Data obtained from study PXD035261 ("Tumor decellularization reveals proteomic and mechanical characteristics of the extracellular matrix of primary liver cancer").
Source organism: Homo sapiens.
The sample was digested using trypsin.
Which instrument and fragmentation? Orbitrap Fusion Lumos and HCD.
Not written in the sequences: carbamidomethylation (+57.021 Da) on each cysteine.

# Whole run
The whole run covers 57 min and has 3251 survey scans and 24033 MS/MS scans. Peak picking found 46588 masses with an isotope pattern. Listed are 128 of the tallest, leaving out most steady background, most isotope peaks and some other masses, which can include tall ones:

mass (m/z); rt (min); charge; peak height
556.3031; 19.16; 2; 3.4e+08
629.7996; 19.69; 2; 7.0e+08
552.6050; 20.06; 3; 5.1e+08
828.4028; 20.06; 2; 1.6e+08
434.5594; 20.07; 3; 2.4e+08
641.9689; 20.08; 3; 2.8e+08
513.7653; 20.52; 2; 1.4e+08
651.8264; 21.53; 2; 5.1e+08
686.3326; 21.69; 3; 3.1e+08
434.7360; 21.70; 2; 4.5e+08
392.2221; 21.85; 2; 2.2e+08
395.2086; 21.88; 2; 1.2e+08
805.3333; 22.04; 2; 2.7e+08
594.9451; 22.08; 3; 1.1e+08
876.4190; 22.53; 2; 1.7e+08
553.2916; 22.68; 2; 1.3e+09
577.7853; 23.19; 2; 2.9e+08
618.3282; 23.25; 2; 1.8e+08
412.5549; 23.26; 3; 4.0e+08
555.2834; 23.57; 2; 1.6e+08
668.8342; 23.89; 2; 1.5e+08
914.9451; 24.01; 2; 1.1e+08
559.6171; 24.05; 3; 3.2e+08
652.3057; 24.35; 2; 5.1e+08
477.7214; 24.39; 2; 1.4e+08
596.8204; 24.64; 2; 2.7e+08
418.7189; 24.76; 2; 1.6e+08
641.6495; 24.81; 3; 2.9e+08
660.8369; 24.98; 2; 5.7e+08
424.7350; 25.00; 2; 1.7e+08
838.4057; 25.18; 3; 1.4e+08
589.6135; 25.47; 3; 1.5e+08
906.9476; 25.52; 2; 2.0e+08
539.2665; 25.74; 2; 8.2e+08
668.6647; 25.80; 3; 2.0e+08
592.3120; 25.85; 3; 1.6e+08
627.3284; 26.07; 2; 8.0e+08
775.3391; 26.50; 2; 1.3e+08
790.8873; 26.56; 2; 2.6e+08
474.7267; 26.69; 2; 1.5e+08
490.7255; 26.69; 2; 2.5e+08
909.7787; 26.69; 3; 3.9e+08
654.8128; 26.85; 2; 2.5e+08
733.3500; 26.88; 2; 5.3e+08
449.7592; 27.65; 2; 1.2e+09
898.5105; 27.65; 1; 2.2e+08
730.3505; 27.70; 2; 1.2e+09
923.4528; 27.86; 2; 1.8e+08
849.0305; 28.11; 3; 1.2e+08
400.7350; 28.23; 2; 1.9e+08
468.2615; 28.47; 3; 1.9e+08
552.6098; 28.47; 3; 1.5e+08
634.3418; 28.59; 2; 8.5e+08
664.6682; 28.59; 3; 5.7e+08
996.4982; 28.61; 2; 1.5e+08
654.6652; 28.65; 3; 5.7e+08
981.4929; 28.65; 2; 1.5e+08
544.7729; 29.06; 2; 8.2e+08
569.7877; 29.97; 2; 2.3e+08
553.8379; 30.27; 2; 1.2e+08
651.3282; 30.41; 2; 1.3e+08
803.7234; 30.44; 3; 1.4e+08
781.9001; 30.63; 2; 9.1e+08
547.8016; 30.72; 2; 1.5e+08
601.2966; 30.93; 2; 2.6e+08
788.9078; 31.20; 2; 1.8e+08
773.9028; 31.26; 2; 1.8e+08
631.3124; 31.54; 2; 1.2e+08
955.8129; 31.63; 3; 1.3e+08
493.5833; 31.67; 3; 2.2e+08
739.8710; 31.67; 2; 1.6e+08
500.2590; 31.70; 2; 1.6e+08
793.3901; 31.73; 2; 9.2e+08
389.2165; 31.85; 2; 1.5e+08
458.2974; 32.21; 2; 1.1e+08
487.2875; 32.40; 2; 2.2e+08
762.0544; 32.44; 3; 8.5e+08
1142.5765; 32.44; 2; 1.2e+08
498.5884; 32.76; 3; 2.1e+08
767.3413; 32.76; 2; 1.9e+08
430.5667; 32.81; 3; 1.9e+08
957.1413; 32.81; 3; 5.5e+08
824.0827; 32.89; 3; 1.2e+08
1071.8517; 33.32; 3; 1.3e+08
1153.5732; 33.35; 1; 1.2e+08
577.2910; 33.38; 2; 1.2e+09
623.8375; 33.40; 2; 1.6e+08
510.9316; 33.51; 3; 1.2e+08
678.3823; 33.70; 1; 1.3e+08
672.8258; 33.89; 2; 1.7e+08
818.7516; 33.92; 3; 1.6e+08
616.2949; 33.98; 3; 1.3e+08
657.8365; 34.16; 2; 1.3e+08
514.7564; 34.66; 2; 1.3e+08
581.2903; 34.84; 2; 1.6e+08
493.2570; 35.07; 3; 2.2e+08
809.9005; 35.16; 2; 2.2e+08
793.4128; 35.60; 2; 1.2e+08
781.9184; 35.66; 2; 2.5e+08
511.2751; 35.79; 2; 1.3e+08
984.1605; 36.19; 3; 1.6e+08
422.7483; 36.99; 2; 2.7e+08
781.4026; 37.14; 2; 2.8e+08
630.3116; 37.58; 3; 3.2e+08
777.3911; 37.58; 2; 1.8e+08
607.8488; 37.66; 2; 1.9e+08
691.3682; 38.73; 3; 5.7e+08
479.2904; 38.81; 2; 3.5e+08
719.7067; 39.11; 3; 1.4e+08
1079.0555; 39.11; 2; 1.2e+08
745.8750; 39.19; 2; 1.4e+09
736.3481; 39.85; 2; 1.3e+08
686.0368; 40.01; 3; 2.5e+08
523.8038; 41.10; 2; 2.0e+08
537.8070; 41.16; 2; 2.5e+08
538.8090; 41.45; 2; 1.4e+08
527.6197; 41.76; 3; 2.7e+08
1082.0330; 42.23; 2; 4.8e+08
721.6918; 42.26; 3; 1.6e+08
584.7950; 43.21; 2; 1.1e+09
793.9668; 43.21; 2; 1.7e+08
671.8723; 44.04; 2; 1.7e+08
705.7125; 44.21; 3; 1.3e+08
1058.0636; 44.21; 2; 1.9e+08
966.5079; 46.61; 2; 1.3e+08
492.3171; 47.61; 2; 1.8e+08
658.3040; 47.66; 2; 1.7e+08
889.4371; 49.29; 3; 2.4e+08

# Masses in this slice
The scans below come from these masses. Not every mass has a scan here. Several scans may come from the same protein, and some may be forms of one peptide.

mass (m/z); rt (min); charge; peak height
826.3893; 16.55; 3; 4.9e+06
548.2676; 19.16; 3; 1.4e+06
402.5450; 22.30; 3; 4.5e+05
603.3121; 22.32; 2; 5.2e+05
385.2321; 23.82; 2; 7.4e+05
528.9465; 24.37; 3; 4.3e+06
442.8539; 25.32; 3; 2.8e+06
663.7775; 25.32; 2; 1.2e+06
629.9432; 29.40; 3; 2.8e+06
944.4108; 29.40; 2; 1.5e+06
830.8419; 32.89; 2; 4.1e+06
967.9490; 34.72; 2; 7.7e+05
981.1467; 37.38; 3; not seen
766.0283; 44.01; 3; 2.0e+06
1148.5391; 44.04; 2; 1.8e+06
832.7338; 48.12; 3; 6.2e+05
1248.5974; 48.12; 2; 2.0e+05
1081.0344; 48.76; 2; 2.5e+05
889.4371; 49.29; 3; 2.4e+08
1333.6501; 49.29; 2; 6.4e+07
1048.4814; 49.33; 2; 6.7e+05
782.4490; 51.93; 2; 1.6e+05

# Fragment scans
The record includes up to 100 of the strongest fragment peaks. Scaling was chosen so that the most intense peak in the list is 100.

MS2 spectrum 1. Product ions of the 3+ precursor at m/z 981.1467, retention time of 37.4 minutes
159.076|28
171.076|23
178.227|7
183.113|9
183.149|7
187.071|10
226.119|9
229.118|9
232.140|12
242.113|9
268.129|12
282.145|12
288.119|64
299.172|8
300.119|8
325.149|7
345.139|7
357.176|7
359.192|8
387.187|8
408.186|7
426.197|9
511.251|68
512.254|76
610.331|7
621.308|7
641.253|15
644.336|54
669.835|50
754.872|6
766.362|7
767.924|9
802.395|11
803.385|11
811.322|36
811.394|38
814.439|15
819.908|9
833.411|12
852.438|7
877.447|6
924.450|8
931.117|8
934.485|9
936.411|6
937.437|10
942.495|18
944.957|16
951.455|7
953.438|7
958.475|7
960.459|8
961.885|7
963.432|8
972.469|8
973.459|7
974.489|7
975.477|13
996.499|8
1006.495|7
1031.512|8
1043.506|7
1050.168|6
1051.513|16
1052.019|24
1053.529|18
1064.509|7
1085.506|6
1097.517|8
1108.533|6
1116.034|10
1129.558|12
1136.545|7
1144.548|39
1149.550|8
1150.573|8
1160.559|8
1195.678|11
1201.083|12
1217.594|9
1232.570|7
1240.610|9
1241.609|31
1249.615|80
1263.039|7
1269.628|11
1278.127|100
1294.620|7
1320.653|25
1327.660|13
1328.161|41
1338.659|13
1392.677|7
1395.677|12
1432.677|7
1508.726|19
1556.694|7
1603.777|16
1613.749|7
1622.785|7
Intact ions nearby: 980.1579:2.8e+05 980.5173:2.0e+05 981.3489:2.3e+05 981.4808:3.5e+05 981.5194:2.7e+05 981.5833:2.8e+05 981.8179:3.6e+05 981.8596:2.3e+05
Peptide call: TGEVGPLGERGPP[Oxidation]GP[Oxidation]P[Oxidation]GPP[Oxidation]GEQGLP[Oxidation]GLEGR - 0.70
From: Collagen alpha-3(V) chain (COL5A3, P25940), if the peptide is right
Ions assigned: b2 (159.076), P[Oxidation]G internal (171.076), GE internal (187.071), EV internal (229.118), y2 (232.140), GPP[Oxidation] internal (268.129), b3 (288.119), QGL internal (299.172), P[Oxidation]GE internal (300.119), GPP[Oxidation]G internal (325.149), GLEG internal (357.176), a4 (359.192), b4 (387.187), b5-H2O (426.197), PLGERG internal (610.331), y12 2+ (621.308), y6 (644.336), y13 2+ (669.835), y15 2+ (754.872), b17 2+ (802.395), y16 2+ (811.394), y8 (814.439), y9 (942.495), y19 2+ (944.957), y20 2+ (973.459), precursor-NH3 3+ (975.477), b10 (996.499), y21 2+ (1051.513), y21 2+ M+1 (1052.019), b11 (1053.529), b22 2+ (1064.509), y22 2+ (1116.034), y23 2+ (1144.548), b24 2+ (1149.550), b12 (1150.573), y24 2+ (1201.083), y25-H2O 2+ (1240.610), y12 (1241.609), y25 2+ (1249.615), y26-NH3 2+ (1269.628), y26 2+ (1278.127), b14 (1320.653), y27 2+ (1327.660), y13 (1338.659), y14 (1395.677), y15 (1508.726), b17 (1603.777)

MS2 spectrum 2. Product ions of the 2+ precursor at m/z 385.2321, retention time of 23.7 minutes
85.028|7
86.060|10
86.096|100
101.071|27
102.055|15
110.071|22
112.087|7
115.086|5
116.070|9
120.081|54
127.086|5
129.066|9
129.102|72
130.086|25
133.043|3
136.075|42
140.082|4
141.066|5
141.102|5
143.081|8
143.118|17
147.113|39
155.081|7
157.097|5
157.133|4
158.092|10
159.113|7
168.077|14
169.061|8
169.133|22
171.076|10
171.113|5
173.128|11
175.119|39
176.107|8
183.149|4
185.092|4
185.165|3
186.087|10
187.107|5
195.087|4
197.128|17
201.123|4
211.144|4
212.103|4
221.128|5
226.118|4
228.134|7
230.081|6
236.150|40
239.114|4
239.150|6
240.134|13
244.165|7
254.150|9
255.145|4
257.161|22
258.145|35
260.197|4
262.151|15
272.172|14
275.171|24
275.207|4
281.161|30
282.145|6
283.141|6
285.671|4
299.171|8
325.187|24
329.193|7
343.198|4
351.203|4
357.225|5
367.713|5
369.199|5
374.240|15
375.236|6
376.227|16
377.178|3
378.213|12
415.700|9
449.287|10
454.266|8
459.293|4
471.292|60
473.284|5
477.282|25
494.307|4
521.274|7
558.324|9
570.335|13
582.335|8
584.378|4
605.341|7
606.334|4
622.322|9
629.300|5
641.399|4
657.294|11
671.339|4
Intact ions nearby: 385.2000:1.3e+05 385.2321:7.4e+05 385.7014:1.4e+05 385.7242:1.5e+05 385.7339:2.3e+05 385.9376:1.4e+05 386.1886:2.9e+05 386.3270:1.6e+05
Peptide call: QGLPVQK - 0.99
From: Latent-transforming growth factor beta-binding protein 1 (LTBP1, Q14766)
Ions assigned: Imm-L/I (86.096), a1 (101.071), y1-H2O (129.102), y1-NH3 (130.086), GL-CO internal (143.118), y1 (147.113), a2 (158.092), b2-H2O (168.077), b2-NH3 (169.061), PV-CO internal (169.133), GL internal (171.113), LP-CO internal (183.149), b2 (186.087), PV internal (197.128), LP internal (211.144), VQ internal (228.134), y4 2+ (236.150), y2-H2O (257.161), y2-NH3 (258.145), y2 (275.171), b3-H2O (281.161), b3-NH3 (282.145), b3 (299.171), PVQ internal (325.187), y3 (374.240), precursor-H2O 2+ (376.227), b4-H2O (378.213), y4-NH3 (454.266), y4 (471.292), b5-H2O (477.282), y5 (584.378), b6-H2O (605.341), y6 (641.399)

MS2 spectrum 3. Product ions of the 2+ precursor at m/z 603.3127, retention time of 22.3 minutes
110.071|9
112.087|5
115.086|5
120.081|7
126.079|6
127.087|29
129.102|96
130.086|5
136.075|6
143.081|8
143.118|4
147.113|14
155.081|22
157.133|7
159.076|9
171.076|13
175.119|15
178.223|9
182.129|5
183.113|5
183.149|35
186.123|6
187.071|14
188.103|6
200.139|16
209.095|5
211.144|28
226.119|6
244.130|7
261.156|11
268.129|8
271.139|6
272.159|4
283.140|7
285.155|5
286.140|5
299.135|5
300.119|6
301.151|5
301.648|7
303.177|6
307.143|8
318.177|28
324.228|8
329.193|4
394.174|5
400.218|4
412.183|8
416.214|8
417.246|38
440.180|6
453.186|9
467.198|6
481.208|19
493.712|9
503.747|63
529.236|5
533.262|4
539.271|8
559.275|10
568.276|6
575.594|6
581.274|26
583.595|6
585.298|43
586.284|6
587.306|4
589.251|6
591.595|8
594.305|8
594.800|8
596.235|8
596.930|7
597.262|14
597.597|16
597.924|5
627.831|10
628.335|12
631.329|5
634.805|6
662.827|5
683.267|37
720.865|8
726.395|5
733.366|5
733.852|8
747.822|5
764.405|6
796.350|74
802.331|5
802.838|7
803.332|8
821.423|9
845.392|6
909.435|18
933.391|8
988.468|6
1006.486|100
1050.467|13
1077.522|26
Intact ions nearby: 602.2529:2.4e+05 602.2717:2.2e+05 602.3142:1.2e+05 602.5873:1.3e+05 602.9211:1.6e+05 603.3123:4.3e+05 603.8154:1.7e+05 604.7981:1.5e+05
Peptide call: KAPILSDSSCK - 0.99
From: Serine protease 1 (PRSS1, P00760, Bos taurus), a common contaminant
Ions assigned: y1-H2O (129.102), y1-NH3 (130.086), y1 (147.113), b2-H2O (182.129), b2-NH3 (183.113), b2 (200.139), y2 (307.143), PIL internal (324.228), y3 (394.174), y4 (481.208), y9 2+ (503.747), y10 2+ (539.271), precursor-H2O 2+ (594.305), precursor-NH3 2+ (594.800), y5 (596.235), y6 (683.267), y7 (796.350), y8 (909.435), y9-H2O (988.468), y9 (1006.486), y10 (1077.522)

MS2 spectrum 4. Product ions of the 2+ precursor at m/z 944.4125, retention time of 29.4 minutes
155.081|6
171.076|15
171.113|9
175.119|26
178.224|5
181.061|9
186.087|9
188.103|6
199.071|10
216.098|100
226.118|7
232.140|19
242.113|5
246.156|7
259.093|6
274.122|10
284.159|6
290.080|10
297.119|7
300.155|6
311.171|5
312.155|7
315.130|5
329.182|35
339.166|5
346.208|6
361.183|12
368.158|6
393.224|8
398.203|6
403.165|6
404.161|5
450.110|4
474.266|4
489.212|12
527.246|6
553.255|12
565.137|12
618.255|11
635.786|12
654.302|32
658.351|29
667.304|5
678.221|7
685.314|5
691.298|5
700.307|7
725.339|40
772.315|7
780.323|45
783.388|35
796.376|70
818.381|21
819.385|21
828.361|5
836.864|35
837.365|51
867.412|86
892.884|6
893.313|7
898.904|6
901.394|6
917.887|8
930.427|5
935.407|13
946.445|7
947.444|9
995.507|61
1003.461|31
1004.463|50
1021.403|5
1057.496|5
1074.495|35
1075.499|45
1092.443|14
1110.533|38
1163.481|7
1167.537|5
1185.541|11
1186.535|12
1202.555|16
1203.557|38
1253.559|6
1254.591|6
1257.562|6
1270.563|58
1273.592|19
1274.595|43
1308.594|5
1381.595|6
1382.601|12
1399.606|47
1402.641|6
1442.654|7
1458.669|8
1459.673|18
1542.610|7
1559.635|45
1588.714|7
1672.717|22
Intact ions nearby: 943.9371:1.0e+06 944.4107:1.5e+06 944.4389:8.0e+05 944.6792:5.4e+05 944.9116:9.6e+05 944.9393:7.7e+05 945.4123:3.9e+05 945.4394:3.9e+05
Peptide call: SQLCECDKAAATCFAR - 0.99
From: Phospholipase A2, membrane associated (PLA2G2A, P14555)
Ions assigned: y1 (175.119), a2 (188.103), b2-NH3 (199.071), b2 (216.098), y2 (246.156), LC internal (274.122), CE internal (290.080), b3-H2O (311.171), b3-NH3 (312.155), b3 (329.182), y3 (393.224), LCE internal (403.165), CDK internal (404.161), CEC internal (450.110), b4 (489.212), y4 (553.255), CECD internal (565.137), b5 (618.255), y11 2+ (635.786), y5 (654.302), y12-H2O 2+ (691.298), y12 2+ (700.307), y6 (725.339), y13 2+ (780.323), y7 (796.376), y14 2+ (836.864), y14 2+ M+1 (837.365), y8 (867.412), b7 (893.313), precursor-H2O 2+ (935.407), y9 (995.507), b8 (1021.403), b9 (1092.443), y10 (1110.533), b10 (1163.481), y11 (1270.563), y12-H2O (1381.595), y12 (1399.606), y13-NH3 (1542.610), y13 (1559.635), y14 (1672.717)
Looks chimeric with: GLEEGQAQAGQCPSLEGR, 2+, precursor 943.94. Ions: b2 (171.113), y2 (232.140), b3 (300.155), y3 (361.183), y4 (474.266), y6 (658.351), b7 (685.314), y7 (818.381), y8 (946.445), y9 (1003.461), y10 (1074.495), y11 (1202.555), y12 (1273.592), y14 (1458.669)

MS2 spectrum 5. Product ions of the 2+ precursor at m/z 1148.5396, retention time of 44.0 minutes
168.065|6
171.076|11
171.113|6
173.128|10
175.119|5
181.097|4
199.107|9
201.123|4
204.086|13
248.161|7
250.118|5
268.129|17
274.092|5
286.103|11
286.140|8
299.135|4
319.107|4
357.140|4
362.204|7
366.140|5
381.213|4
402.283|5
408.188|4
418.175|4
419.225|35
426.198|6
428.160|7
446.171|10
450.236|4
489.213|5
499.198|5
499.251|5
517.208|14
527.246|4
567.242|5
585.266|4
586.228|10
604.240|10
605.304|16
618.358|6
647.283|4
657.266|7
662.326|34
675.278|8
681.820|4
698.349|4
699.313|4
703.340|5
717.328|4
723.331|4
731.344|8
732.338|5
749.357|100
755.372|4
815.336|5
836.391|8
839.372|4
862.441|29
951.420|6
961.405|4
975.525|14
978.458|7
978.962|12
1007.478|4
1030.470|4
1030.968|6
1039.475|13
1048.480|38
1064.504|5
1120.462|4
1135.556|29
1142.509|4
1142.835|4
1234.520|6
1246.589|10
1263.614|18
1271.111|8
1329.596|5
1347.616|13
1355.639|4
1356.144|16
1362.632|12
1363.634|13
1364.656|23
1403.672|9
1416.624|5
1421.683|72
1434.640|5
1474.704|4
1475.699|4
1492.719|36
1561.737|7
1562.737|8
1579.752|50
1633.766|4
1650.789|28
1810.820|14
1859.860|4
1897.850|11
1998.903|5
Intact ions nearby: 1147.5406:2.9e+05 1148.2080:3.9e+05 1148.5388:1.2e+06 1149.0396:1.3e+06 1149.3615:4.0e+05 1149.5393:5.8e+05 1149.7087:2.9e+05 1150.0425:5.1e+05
Peptide call: SLPTSCASAGTQCLISGWGNTK - 0.99
From: Serine protease 1 (PRSS1, P00760, Bos taurus), a common contaminant
Ions assigned: PT-CO internal (171.113), a2 (173.128), PT-H2O internal (181.097), PT internal (199.107), b2 (201.123), y2 (248.161), PTS-H2O internal (268.129), PTS internal (286.140), SCA internal (319.107), y3 (362.204), b4-H2O (381.213), y4 (419.225), PTSC internal (446.171), PTSCA internal (517.208), PTSCAS internal (604.240), y5 (605.304), y6 (662.326), b7-H2O (699.313), b7 (717.328), y7-H2O (731.344), y7 (749.357), y8 (862.441), y9 (975.525), y20-H2O 2+ (1039.475), y20 2+ (1048.480), y10 (1135.556), y11-NH3 (1246.589), y11 (1263.614), y12 (1364.656), y13-H2O (1403.672), b14-H2O (1416.624), y13 (1421.683), b14 (1434.640), y14-H2O (1474.704), y14-NH3 (1475.699), y14 (1492.719), y15-H2O (1561.737), y15-NH3 (1562.737), y15 (1579.752), y16-NH3 (1633.766), y16 (1650.789), y17 (1810.820), y18 (1897.850), y19 (1998.903)

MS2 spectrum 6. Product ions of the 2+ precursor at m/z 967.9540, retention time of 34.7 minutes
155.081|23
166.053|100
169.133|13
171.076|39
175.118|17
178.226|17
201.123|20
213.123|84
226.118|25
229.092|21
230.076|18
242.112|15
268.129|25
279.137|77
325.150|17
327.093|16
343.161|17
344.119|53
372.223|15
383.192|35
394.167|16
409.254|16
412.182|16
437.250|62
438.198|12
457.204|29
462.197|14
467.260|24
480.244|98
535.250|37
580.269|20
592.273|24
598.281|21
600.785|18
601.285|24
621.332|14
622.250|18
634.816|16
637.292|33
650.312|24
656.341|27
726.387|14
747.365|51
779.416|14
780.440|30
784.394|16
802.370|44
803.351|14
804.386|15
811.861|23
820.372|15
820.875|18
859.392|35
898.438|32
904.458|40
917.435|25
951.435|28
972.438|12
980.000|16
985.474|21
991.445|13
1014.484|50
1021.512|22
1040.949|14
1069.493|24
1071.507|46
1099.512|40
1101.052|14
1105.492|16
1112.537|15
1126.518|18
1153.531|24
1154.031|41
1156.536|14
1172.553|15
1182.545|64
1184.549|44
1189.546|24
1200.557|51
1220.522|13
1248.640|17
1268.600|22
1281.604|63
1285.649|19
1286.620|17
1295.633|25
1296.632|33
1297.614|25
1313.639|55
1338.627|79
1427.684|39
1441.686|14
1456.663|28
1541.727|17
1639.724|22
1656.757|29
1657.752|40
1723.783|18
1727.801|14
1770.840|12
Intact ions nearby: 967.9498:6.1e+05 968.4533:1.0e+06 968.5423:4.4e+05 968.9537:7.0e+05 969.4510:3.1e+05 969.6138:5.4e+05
Peptide call: SIVHPSYNSNTLNNDIM[Oxidation] - 0.99
From: Serine protease 1 (PRSS1, P00760, Bos taurus), a common contaminant
Ions assigned: y1 (166.053), b2 (201.123), y2 (279.137), NDI internal (343.161), NND internal (344.119), y3 (394.167), a4 (409.254), b4 (437.250), LNND internal (457.204), PSYN internal (462.197), b11-NH3 2+ (592.273), b11 2+ (600.785), b11 2+ M+1 (601.285), b6 (621.332), y5 (622.250), b7 (784.394), b15-NH3 2+ (820.372), b15-NH3 2+ M+1 (820.875), b8 (898.438), b9 (985.474), b10 (1099.512), b11-H2O (1182.545), b11 (1200.557), a12 (1285.649), b12-H2O (1295.633), b12-NH3 (1296.632), b12 (1313.639), b13 (1427.684), b14 (1541.727), b15-NH3 (1639.724), b15 (1656.757), b15 M+1 (1657.752)

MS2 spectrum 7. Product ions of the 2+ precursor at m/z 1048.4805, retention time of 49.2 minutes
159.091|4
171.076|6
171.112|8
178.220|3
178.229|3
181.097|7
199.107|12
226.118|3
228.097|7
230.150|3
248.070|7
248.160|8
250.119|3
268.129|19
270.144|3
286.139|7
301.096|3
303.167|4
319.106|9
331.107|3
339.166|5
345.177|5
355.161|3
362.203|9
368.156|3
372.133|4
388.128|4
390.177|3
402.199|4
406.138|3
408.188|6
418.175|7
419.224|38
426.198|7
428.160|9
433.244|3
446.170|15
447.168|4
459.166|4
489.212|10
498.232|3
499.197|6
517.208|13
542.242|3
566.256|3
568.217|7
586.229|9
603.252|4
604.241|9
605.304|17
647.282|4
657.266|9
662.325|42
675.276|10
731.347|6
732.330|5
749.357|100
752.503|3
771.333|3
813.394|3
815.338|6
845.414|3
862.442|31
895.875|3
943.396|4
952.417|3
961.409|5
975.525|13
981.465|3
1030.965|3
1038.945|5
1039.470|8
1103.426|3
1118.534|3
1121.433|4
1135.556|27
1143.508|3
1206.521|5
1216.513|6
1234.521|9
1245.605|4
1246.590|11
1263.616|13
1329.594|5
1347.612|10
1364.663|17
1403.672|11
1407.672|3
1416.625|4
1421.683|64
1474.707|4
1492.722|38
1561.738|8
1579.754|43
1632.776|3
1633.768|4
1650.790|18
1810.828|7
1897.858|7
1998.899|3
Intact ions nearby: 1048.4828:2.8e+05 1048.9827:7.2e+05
Compared with scan 5, the neutral mass is about 200.12 Da lighter. Recurring here: that scan's y12, y13, y14, y15, y16, y17, y18 and y19. Shifted by that mass: scan 5's b7 to 517.208 (b5 here), b14 to 1234.521 (b12 here).
Peptide call: PTSCASAGTQCLISGWGNTK - 0.99
From: Serine protease 1 (PRSS1, P00760, Bos taurus), a common contaminant
Ions assigned: Imm-W (159.091), a2 (171.112), b2-H2O (181.097), b2 (199.107), y2-H2O (230.150), SC internal (248.070), y2 (248.160), b3-H2O (268.129), b3 (286.139), SCA-H2O internal (301.096), SCA internal (319.106), y3-NH3 (345.177), y3 (362.203), y4-NH3 (402.199), SCAS internal (406.138), a4 (418.175), y4 (419.224), b4-H2O (428.160), b4 (446.170), GTQC internal (447.168), a5 (489.212), b5-H2O (499.197), b5 (517.208), b6-H2O (586.229), b6 (604.241), y5 (605.304), a7 (647.282), b7-H2O (657.266), y6 (662.325), b7 (675.276), y7-H2O (731.347), y7-NH3 (732.330), y7 (749.357), b9-H2O (815.338), y8-NH3 (845.414), y8 (862.442), b10-H2O (943.396), b10 (961.409), y9 (975.525), precursor-H2O 2+ (1039.470), b11-H2O (1103.426), y10-NH3 (1118.534), b11 (1121.433), y10 (1135.556), a12 (1206.521), b12-H2O (1216.513), b12 (1234.521), y11-H2O (1245.605), y11-NH3 (1246.590), y11 (1263.616), b13-H2O (1329.594), b13 (1347.612), y12 (1364.663), y13-H2O (1403.672), b14-H2O (1416.625), y13 (1421.683), y14-H2O (1474.707), y14 (1492.722), y15-H2O (1561.738), y15 (1579.754), y16-H2O (1632.776), y16-NH3 (1633.768), y16 (1650.790), y17 (1810.828), y18 (1897.858), y19 (1998.899)

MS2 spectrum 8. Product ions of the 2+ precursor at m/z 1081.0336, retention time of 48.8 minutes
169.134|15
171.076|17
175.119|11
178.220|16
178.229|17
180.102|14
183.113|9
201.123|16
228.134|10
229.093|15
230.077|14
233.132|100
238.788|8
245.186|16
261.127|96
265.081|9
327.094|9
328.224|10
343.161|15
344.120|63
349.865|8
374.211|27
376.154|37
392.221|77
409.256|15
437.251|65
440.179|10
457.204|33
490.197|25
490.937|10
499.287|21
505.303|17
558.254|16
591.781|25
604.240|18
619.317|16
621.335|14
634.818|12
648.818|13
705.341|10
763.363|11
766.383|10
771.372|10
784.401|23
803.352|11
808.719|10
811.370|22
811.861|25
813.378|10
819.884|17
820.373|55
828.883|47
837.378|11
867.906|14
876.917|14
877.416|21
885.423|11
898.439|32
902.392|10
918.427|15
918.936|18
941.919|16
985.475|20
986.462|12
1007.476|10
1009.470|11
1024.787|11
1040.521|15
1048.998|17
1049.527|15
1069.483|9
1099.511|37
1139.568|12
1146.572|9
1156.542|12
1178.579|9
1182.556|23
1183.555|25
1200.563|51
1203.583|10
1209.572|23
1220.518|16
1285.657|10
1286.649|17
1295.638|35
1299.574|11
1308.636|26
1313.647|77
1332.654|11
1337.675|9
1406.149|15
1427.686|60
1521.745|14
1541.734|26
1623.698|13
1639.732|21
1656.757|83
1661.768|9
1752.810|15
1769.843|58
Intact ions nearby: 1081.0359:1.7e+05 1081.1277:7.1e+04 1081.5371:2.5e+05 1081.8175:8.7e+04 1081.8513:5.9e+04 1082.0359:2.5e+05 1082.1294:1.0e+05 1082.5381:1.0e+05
Relative to scan 6, the neutral mass is about 226.16 Da heavier. Recurring here: that scan's b8, b9, b10, b11, b12, b13, b14 and b15. Moved by the same mass: scan 6's y1 to 392.221 (y3 here), y2 to 505.303 (y4 here).
Peptide call: SIVHPSYNSNTLNNDIM[Oxidation]LI - 0.99
From: Serine protease 1 (PRSS1, P00760, Bos taurus), a common contaminant
Ions assigned: b2-H2O (183.113), b2 (201.123), LN internal (228.134), NN internal (229.093), ND internal (230.077), IM[Oxidation]-CO internal (233.132), y2 (245.186), IM[Oxidation] internal (261.127), y3-CH4SO (328.224), NDI internal (343.161), NND internal (344.120), y3-H2O (374.211), DIM[Oxidation] internal (376.154), y3 (392.221), a4 (409.256), b4 (437.251), LNND internal (457.204), NDIM[Oxidation] internal (490.197), y4 (505.303), b11-H2O 2+ (591.781), b6 (621.335), b12-NH3 2+ (648.818), b13-H2O 2+ (705.341), b7-H2O (766.383), b14 2+ (771.372), b7 (784.401), b15-H2O 2+ (819.884), b15-NH3 2+ (820.373), b15 2+ (828.883), b16-NH3 2+ (876.917), b16-NH3 2+ M+1 (877.416), b16 2+ (885.423), b8 (898.439), b9 (985.475), b10 (1099.511), b11-H2O (1182.556), b11-H2O M+1 (1183.555), b11 (1200.563), a12 (1285.657), b12-H2O (1295.638), b12 (1313.647), b13 (1427.686), b14 (1541.734), b15-NH3 (1639.732), b15 (1656.757), b16-NH3 (1752.810), b16 (1769.843)

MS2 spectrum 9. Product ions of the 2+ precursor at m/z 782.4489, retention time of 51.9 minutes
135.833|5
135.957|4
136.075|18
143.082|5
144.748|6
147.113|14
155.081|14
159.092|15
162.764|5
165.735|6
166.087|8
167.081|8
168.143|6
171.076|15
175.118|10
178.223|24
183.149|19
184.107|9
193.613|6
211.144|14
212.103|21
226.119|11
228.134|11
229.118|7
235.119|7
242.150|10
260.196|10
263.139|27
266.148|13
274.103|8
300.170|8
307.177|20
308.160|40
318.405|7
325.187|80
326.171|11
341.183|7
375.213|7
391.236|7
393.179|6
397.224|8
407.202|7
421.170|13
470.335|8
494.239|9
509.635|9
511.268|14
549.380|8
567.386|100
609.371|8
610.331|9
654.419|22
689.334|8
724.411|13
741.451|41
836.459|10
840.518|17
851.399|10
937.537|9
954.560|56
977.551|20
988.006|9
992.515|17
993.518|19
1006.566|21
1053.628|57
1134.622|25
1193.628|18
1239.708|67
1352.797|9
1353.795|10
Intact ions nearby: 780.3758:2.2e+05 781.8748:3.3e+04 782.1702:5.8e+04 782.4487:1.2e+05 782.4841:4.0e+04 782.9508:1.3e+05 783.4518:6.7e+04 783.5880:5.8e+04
Peptide call: NPIWVNVSSPPLLK - 0.99
From: Aldo-keto reductase family 1 member D1 (AKR1D1, P51857)
Ions assigned: y1 (147.113), Imm-W (159.092), PI-CO internal (183.149), a2 (184.107), PI internal (211.144), b2 (212.103), y2 (260.196), IW internal (300.170), b3-H2O (307.177), b3-NH3 (308.160), b3 (325.187), PIW internal (397.224), y4 (470.335), b4-NH3 (494.239), b4 (511.268), y5 (567.386), b5 (610.331), y6 (654.419), y7 (741.451), y8 (840.518), y9-NH3 (937.537), y9 (954.560), y10 (1053.628), y11 (1239.708), y12 (1352.797), y12 M+1 (1353.795)

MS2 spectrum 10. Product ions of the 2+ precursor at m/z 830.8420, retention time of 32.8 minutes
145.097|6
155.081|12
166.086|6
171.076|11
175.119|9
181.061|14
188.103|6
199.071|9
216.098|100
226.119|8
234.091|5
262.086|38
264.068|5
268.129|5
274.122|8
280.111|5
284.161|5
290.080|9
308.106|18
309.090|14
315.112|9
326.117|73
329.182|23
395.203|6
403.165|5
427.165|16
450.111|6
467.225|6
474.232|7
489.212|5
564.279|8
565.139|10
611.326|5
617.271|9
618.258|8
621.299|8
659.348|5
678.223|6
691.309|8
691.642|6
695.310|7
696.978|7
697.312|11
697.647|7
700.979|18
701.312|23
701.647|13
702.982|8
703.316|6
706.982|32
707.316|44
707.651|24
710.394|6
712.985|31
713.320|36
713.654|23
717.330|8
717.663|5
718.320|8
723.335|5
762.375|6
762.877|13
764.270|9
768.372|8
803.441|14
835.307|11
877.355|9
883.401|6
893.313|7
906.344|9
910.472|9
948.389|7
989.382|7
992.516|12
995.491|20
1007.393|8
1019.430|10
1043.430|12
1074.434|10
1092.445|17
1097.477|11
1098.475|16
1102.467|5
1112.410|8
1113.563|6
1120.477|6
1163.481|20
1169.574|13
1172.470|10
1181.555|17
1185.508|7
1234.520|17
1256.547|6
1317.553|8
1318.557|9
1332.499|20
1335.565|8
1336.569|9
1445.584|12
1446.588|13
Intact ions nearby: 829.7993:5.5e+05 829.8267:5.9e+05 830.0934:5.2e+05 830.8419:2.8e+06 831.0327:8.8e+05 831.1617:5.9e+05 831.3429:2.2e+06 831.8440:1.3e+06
Against scan 4, this peptide measures about 227.14 Da lighter. Recurring here: scan 4's b2, b3, b4, b5, b7, b9 and b10. Shifted by that mass: scan 4's y3 to 166.086 (y1 here), y4 to 326.117 (y2 here), y5 to 427.165 (y3 here), y9 to 768.372 (y7 here), y10 to 883.401 (y8 here).
Peptide call: SQLCECDKAAATCF - 0.99
From: Phospholipase A2, membrane associated (PLA2G2A, P14555)
Ions assigned: y1 (166.086), a2 (188.103), b2-NH3 (199.071), b2 (216.098), y2-H2O (308.106), y2 (326.117), b3 (329.182), LCE internal (403.165), y3 (427.165), CEC internal (450.111), b4 (489.212), CECD internal (565.139), b5 (618.258), y7 (768.372), y8 (883.401), b7 (893.313), y9 (1043.430), b9-H2O (1074.434), b9 (1092.445), b10 (1163.481), y10 (1172.470), b11 (1234.520), b12-H2O (1317.553), b12-H2O M+1 (1318.557), y11 (1332.499), b12 (1335.565), b12 M+1 (1336.569), y12 (1445.584), y12 M+1 (1446.588)

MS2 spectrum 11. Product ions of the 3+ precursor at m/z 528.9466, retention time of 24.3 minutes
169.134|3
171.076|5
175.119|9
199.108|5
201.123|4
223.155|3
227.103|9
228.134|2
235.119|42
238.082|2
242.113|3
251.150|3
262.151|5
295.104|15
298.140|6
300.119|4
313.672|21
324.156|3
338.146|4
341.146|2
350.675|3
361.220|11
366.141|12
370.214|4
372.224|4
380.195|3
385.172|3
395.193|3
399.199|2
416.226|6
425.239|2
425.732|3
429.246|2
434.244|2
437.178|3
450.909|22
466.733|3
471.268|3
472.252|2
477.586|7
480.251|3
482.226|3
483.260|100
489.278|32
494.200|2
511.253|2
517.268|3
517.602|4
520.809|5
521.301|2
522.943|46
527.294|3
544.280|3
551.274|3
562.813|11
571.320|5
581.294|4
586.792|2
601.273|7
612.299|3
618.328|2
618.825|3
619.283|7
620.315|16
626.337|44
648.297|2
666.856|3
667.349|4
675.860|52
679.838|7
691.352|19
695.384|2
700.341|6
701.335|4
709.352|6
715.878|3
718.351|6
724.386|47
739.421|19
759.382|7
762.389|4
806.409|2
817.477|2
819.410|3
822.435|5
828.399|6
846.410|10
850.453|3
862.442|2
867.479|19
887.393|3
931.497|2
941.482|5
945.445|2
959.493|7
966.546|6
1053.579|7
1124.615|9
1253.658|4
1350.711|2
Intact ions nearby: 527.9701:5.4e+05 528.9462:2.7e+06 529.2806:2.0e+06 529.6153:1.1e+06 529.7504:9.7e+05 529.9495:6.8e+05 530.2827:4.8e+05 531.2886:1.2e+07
Peptide call: HPPEASVQIHQVSR - 0.99
From: Latent-transforming growth factor beta-binding protein 1 (LTBP1, Q14766)
Ions assigned: y1 (175.119), PE-CO internal (199.108), IH-CO internal (223.155), PE internal (227.103), VQ internal (228.134), b2 (235.119), IH internal (251.150), y2 (262.151), PEA internal (298.140), y5 2+ (313.672), PPE internal (324.156), b7-H2O 2+ (350.675), y3 (361.220), y6 2+ (370.214), PEAS internal (385.172), PPEA internal (395.193), y7-H2O 2+ (425.239), y7-NH3 2+ (425.732), y7 2+ (434.244), y12 3+ (450.909), y4-H2O (471.268), y4-NH3 (472.252), b9 2+ (480.251), PPEAS internal (482.226), y13 3+ (483.260), y4 (489.278), precursor-H2O 3+ (522.943), y9 2+ (527.294), y10 2+ (562.813), PPEASV internal (581.294), b6-H2O (601.273), PEASVQ internal (612.299), y11-H2O 2+ (618.328), y11-NH3 2+ (618.825), b6 (619.283), y5 (626.337), y12-H2O 2+ (666.856), y12-NH3 2+ (667.349), y12 2+ (675.860), b7-H2O (700.341), y13-NH3 2+ (715.878), b7 (718.351), y13 2+ (724.386), y6 (739.421), b8-H2O (828.399), b8 (846.410), y7-NH3 (850.453), y7 (867.479), a9 (931.497), b9-H2O (941.482), b9 (959.493), y8 (966.546), y9 (1053.579), y10 (1124.615), y11 (1253.658), y12 (1350.711)

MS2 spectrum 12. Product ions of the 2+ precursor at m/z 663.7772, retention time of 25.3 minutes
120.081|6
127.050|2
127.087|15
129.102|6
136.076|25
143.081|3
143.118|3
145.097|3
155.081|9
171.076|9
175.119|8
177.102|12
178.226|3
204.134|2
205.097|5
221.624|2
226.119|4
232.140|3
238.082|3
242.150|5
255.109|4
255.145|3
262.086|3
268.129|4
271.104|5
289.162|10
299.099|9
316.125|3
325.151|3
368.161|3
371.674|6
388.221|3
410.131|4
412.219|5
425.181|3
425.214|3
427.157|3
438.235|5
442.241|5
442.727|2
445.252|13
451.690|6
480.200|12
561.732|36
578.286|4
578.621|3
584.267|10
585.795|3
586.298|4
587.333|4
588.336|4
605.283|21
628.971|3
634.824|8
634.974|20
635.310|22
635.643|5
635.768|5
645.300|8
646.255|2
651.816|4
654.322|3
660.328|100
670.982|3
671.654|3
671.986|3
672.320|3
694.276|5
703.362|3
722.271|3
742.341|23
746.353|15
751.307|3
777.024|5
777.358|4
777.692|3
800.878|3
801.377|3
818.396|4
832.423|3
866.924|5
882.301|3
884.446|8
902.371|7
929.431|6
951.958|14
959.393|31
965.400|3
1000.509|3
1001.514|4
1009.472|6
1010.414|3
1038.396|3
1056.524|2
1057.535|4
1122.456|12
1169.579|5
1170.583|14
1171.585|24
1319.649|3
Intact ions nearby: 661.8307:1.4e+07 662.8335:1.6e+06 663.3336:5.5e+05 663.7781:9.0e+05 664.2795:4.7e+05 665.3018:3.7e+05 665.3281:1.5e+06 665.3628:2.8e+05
Peptide call: GFYGCHCGVGGR - 0.99
From: Phospholipase A2, membrane associated (PLA2G2A, P14555)
Ions assigned: Imm-F (120.081), Imm-Y (136.076), y1 (175.119), a2 (177.102), b2 (205.097), y2 (232.140), y3 (289.162), b3 (368.161), y7 2+ (371.674), b4 (425.181), y5 (445.252), y8 2+ (451.690), y9 2+ (480.200), y10 2+ (561.732), y6 (605.283), a6 (694.276), b6 (722.271), y7 (742.341), b7 (882.301), y8 (902.371), y9 (959.393), b9 (1038.396), y10 (1122.456)

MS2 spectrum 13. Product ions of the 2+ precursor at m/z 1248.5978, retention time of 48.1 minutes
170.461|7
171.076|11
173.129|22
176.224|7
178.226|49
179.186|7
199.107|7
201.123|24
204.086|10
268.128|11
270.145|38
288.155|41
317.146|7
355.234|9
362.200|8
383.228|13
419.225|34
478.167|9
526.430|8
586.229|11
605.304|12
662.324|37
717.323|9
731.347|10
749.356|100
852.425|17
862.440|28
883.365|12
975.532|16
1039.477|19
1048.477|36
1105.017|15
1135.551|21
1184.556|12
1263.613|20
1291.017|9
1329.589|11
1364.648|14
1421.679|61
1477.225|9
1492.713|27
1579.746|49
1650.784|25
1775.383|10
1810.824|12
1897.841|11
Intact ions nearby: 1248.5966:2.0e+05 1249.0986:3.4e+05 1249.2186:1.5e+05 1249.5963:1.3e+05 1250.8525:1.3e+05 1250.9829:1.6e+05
Against scan 5, the neutral mass is about 200.12 Da heavier. Recurring here: that scan's y12, y13, y14, y15, y16, y17, y18 and y20 2+.
Peptide call: SISLPTSCASAGTQCLISGWGNTK - 0.99
From: Serine protease 1 (PRSS1, P00760, Bos taurus), a common contaminant
Ions assigned: a2 (173.129), PT internal (199.107), b2 (201.123), b3-H2O (270.145), b3 (288.155), SAGT internal (317.146), y3 (362.200), b4-H2O (383.228), y4 (419.225), y5 (605.304), y6 (662.324), y7-H2O (731.347), y7 (749.356), y8 (862.440), y9 (975.532), y20-H2O 2+ (1039.477), y20 2+ (1048.477), y21 2+ (1105.017), y10 (1135.551), y11 (1263.613), y12 (1364.648), y13 (1421.679), y14 (1492.713), y15 (1579.746), y16 (1650.784), y17 (1810.824), y18 (1897.841)

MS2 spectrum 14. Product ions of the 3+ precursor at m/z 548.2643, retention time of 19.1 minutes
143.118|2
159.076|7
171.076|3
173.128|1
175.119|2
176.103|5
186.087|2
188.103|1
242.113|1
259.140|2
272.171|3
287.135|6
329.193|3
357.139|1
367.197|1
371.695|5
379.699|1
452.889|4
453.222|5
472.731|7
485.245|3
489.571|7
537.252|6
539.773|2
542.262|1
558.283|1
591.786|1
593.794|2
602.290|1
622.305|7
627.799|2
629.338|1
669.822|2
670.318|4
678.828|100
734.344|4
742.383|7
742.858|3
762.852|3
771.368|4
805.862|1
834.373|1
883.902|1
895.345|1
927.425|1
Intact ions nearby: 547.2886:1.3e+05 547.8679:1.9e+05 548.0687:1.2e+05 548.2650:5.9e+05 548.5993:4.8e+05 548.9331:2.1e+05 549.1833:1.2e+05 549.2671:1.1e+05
Peptide call: TGQP[Oxidation]GLEGERGP[Oxidation]P[Oxidation]GSR - 0.75
From: Collagen alpha-3(V) chain (COL5A3, P25940), if the peptide is right
Ions assigned: b2 (159.076), P[Oxidation]G internal (171.076), y1 (175.119), GQ internal (186.087), QP[Oxidation] internal (242.113), a3 (259.140), b3 (287.135), y7 2+ (379.699), y13 3+ (452.889), y13 3+ M+1 (453.222), y9 2+ (472.731), y10 2+ (537.252), precursor-H2O 3+ (542.262), y11 2+ (593.794), y6 (602.290), y12 2+ (622.305), y13-H2O 2+ (669.822), y13-NH3 2+ (670.318), y13 2+ (678.828), y14-NH3 2+ (734.344), y14 2+ (742.858), y15-NH3 2+ (762.852), y15 2+ (771.368), y9-NH3 (927.425)

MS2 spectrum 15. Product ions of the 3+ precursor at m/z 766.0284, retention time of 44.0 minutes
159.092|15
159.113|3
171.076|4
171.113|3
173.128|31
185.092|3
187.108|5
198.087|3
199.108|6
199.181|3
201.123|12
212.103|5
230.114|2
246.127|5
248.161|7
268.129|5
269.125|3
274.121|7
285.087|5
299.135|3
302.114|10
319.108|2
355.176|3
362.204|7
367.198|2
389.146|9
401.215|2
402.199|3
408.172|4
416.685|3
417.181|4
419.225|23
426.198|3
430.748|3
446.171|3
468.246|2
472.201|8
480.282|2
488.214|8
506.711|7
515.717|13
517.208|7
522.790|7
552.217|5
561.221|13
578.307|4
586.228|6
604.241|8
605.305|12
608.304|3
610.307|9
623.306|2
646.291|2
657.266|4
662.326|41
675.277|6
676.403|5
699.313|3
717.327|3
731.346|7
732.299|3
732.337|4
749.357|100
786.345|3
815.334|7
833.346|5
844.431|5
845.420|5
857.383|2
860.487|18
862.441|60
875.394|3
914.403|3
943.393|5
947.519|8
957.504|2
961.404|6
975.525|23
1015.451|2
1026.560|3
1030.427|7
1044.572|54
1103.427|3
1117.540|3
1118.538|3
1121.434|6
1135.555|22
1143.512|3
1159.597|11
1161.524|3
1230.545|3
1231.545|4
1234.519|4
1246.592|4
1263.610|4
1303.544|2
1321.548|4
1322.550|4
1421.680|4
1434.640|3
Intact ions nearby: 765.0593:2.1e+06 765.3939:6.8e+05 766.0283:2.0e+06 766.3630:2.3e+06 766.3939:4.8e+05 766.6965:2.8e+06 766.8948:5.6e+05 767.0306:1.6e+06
The same neutral mass as scan 5, in a different charge state and at about the same time. Recurring here: that scan's y5, y6, y7, y8, y9, y10, y11 and y13.
Peptide call: SLPTSCASAGTQCLISGWGNTK - 0.99
From: Serine protease 1 (PRSS1, P00760, Bos taurus), a common contaminant
Ions assigned: Imm-W (159.092), PT-CO internal (171.113), a2 (173.128), PT internal (199.108), b2 (201.123), TQ-H2O internal (212.103), TQ internal (230.114), CL-CO internal (246.127), y2 (248.161), CL internal (274.121), SCA internal (319.108), y3 (362.204), y4-H2O (401.215), y4-NH3 (402.199), y4 (419.225), PTSC internal (446.171), b5-H2O (468.246), PTSCA internal (517.208), PTSCAS internal (604.241), y5 (605.305), y11-H2O 2+ (623.306), b6 (646.291), y6 (662.326), b7-H2O (699.313), b7 (717.327), y7-H2O (731.346), y7-NH3 (732.337), y7 (749.357), b8-H2O (786.345), y8-H2O (844.431), y8-NH3 (845.420), b9-H2O (857.383), y8 (862.441), b9 (875.394), b10-H2O (914.403), y9 (975.525), b11-H2O (1015.451), y10-H2O (1117.540), y10-NH3 (1118.538), y10 (1135.555), b12-H2O (1143.512), b12 (1161.524), y11-NH3 (1246.592), y11 (1263.610), b13-H2O (1303.544), b13 (1321.548), b13 M+1 (1322.550), y13 (1421.680), b14 (1434.640)

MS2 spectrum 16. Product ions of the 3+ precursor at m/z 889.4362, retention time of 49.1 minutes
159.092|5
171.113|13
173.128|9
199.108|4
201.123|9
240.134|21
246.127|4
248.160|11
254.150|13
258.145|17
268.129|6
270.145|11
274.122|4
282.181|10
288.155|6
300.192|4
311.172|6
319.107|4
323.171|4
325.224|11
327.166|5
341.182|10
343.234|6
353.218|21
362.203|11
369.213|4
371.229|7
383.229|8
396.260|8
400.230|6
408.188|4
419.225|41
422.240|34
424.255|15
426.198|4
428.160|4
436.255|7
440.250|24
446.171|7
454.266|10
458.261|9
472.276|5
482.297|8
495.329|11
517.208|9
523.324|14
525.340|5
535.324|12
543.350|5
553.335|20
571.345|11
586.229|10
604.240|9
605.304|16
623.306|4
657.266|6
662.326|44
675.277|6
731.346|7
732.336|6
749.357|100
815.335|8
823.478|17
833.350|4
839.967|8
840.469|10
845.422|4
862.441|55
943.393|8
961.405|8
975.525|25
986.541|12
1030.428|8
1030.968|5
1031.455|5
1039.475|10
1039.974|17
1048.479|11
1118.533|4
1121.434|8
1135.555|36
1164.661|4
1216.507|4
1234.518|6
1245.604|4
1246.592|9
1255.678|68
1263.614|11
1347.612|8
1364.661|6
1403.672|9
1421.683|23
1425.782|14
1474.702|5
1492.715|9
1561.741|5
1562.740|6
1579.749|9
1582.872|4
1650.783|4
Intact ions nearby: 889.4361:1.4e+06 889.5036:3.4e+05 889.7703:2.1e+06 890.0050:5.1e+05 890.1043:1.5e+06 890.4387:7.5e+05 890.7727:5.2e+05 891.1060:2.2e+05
Relative to scan 13, this peptide measures about 170.11 Da heavier. Recurring here: scan 13's y10, y11, y12, y13, y14, y15, y16 and y20 2+. Moved by the same mass: that scan's b2 to 371.229 (b4 here), b3 to 458.261 (b5 here).
Peptide call: VASISLPTSCASAGTQCLISGWGNTK - 0.99
From: Serine protease 1 (PRSS1, P00760, Bos taurus), a common contaminant
Ions assigned: Imm-W (159.092), b2 (171.113), SI-CO internal (173.128), PT internal (199.108), SI internal (201.123), b3-H2O (240.134), CL-CO internal (246.127), y2 (248.160), b3 (258.145), SIS-H2O internal (270.145), CL internal (274.122), SIS internal (288.155), SCA internal (319.107), a4 (343.234), b4-H2O (353.218), y3 (362.203), b4 (371.229), y4 (419.225), b5-H2O (440.250), PTSC internal (446.171), b5 (458.261), PTSCA internal (517.208), a6 (543.350), b6-H2O (553.335), b6 (571.345), PTSCAS internal (604.240), y5 (605.304), y11-H2O 2+ (623.306), y6 (662.326), y7-H2O (731.346), y7-NH3 (732.336), y7 (749.357), y8-NH3 (845.422), y8 (862.441), y9 (975.525), y20-H2O 2+ (1039.475), y20-NH3 2+ (1039.974), y20 2+ (1048.479), y10-NH3 (1118.533), y10 (1135.555), b13 (1245.604), y11-NH3 (1246.592), y11 (1263.614), y12 (1364.661), b15 (1403.672), y13 (1421.683), y14-H2O (1474.702), y14 (1492.715), y15-H2O (1561.741), y15-NH3 (1562.740), y15 (1579.749), y16 (1650.783)

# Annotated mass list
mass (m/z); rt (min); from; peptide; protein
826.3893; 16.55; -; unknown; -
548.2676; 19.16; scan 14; TGQP[Oxidation]GLEGERGP[Oxidation]P[Oxidation]GSR (uncertain); COL5A3, if the peptide is right
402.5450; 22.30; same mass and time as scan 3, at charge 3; KAPILSDSSCK; PRSS1 of Bos taurus, a contaminant
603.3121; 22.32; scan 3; KAPILSDSSCK; PRSS1 of Bos taurus, a contaminant
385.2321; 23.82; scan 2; QGLPVQK; LTBP1
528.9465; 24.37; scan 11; HPPEASVQIHQVSR; LTBP1
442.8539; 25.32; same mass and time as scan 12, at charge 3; GFYGCHCGVGGR; PLA2G2A
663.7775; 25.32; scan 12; GFYGCHCGVGGR; PLA2G2A
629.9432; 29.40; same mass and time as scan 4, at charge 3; SQLCECDKAAATCFAR; PLA2G2A
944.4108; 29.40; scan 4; SQLCECDKAAATCFAR; PLA2G2A
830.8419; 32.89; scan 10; SQLCECDKAAATCF; PLA2G2A
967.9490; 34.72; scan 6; SIVHPSYNSNTLNNDIM[Oxidation]; PRSS1 of Bos taurus, a contaminant
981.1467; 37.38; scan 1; TGEVGPLGERGPP[Oxidation]GP[Oxidation]P[Oxidation]GPP[Oxidation]GEQGLP[Oxidation]GLEGR (uncertain); COL5A3, if the peptide is right
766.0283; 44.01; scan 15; SLPTSCASAGTQCLISGWGNTK; PRSS1 of Bos taurus, a contaminant
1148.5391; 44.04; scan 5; SLPTSCASAGTQCLISGWGNTK; PRSS1 of Bos taurus, a contaminant
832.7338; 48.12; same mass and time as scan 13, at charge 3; SISLPTSCASAGTQCLISGWGNTK; PRSS1 of Bos taurus, a contaminant
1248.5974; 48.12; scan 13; SISLPTSCASAGTQCLISGWGNTK; PRSS1 of Bos taurus, a contaminant
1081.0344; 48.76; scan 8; SIVHPSYNSNTLNNDIM[Oxidation]LI; PRSS1 of Bos taurus, a contaminant
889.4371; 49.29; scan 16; VASISLPTSCASAGTQCLISGWGNTK; PRSS1 of Bos taurus, a contaminant
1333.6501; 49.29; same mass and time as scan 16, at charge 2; VASISLPTSCASAGTQCLISGWGNTK; PRSS1 of Bos taurus, a contaminant
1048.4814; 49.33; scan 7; PTSCASAGTQCLISGWGNTK; PRSS1 of Bos taurus, a contaminant
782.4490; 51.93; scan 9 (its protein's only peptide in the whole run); NPIWVNVSSPPLLK; AKR1D1 (rests on one peptide)

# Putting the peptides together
- Scans 2 and 11: 2 peptides of Latent-transforming growth factor beta-binding protein 1 (LTBP1, Q14766). These scans cover residues 489-502 and 524-530 of its 1721 residues.
- Scans 3, 5, 6, 7, 8, 13, 15 and 16: 7 peptides of Serine protease 1 (PRSS1, P00760, Bos taurus), a common contaminant. These scans cover residues 93-111, 123-148 and 162-172 of its 246 residues.
- Scans 4, 10 and 12: 3 peptides of Phospholipase A2, membrane associated (PLA2G2A, P14555). These scans cover residues 42-53 and 105-120 of its 144 residues.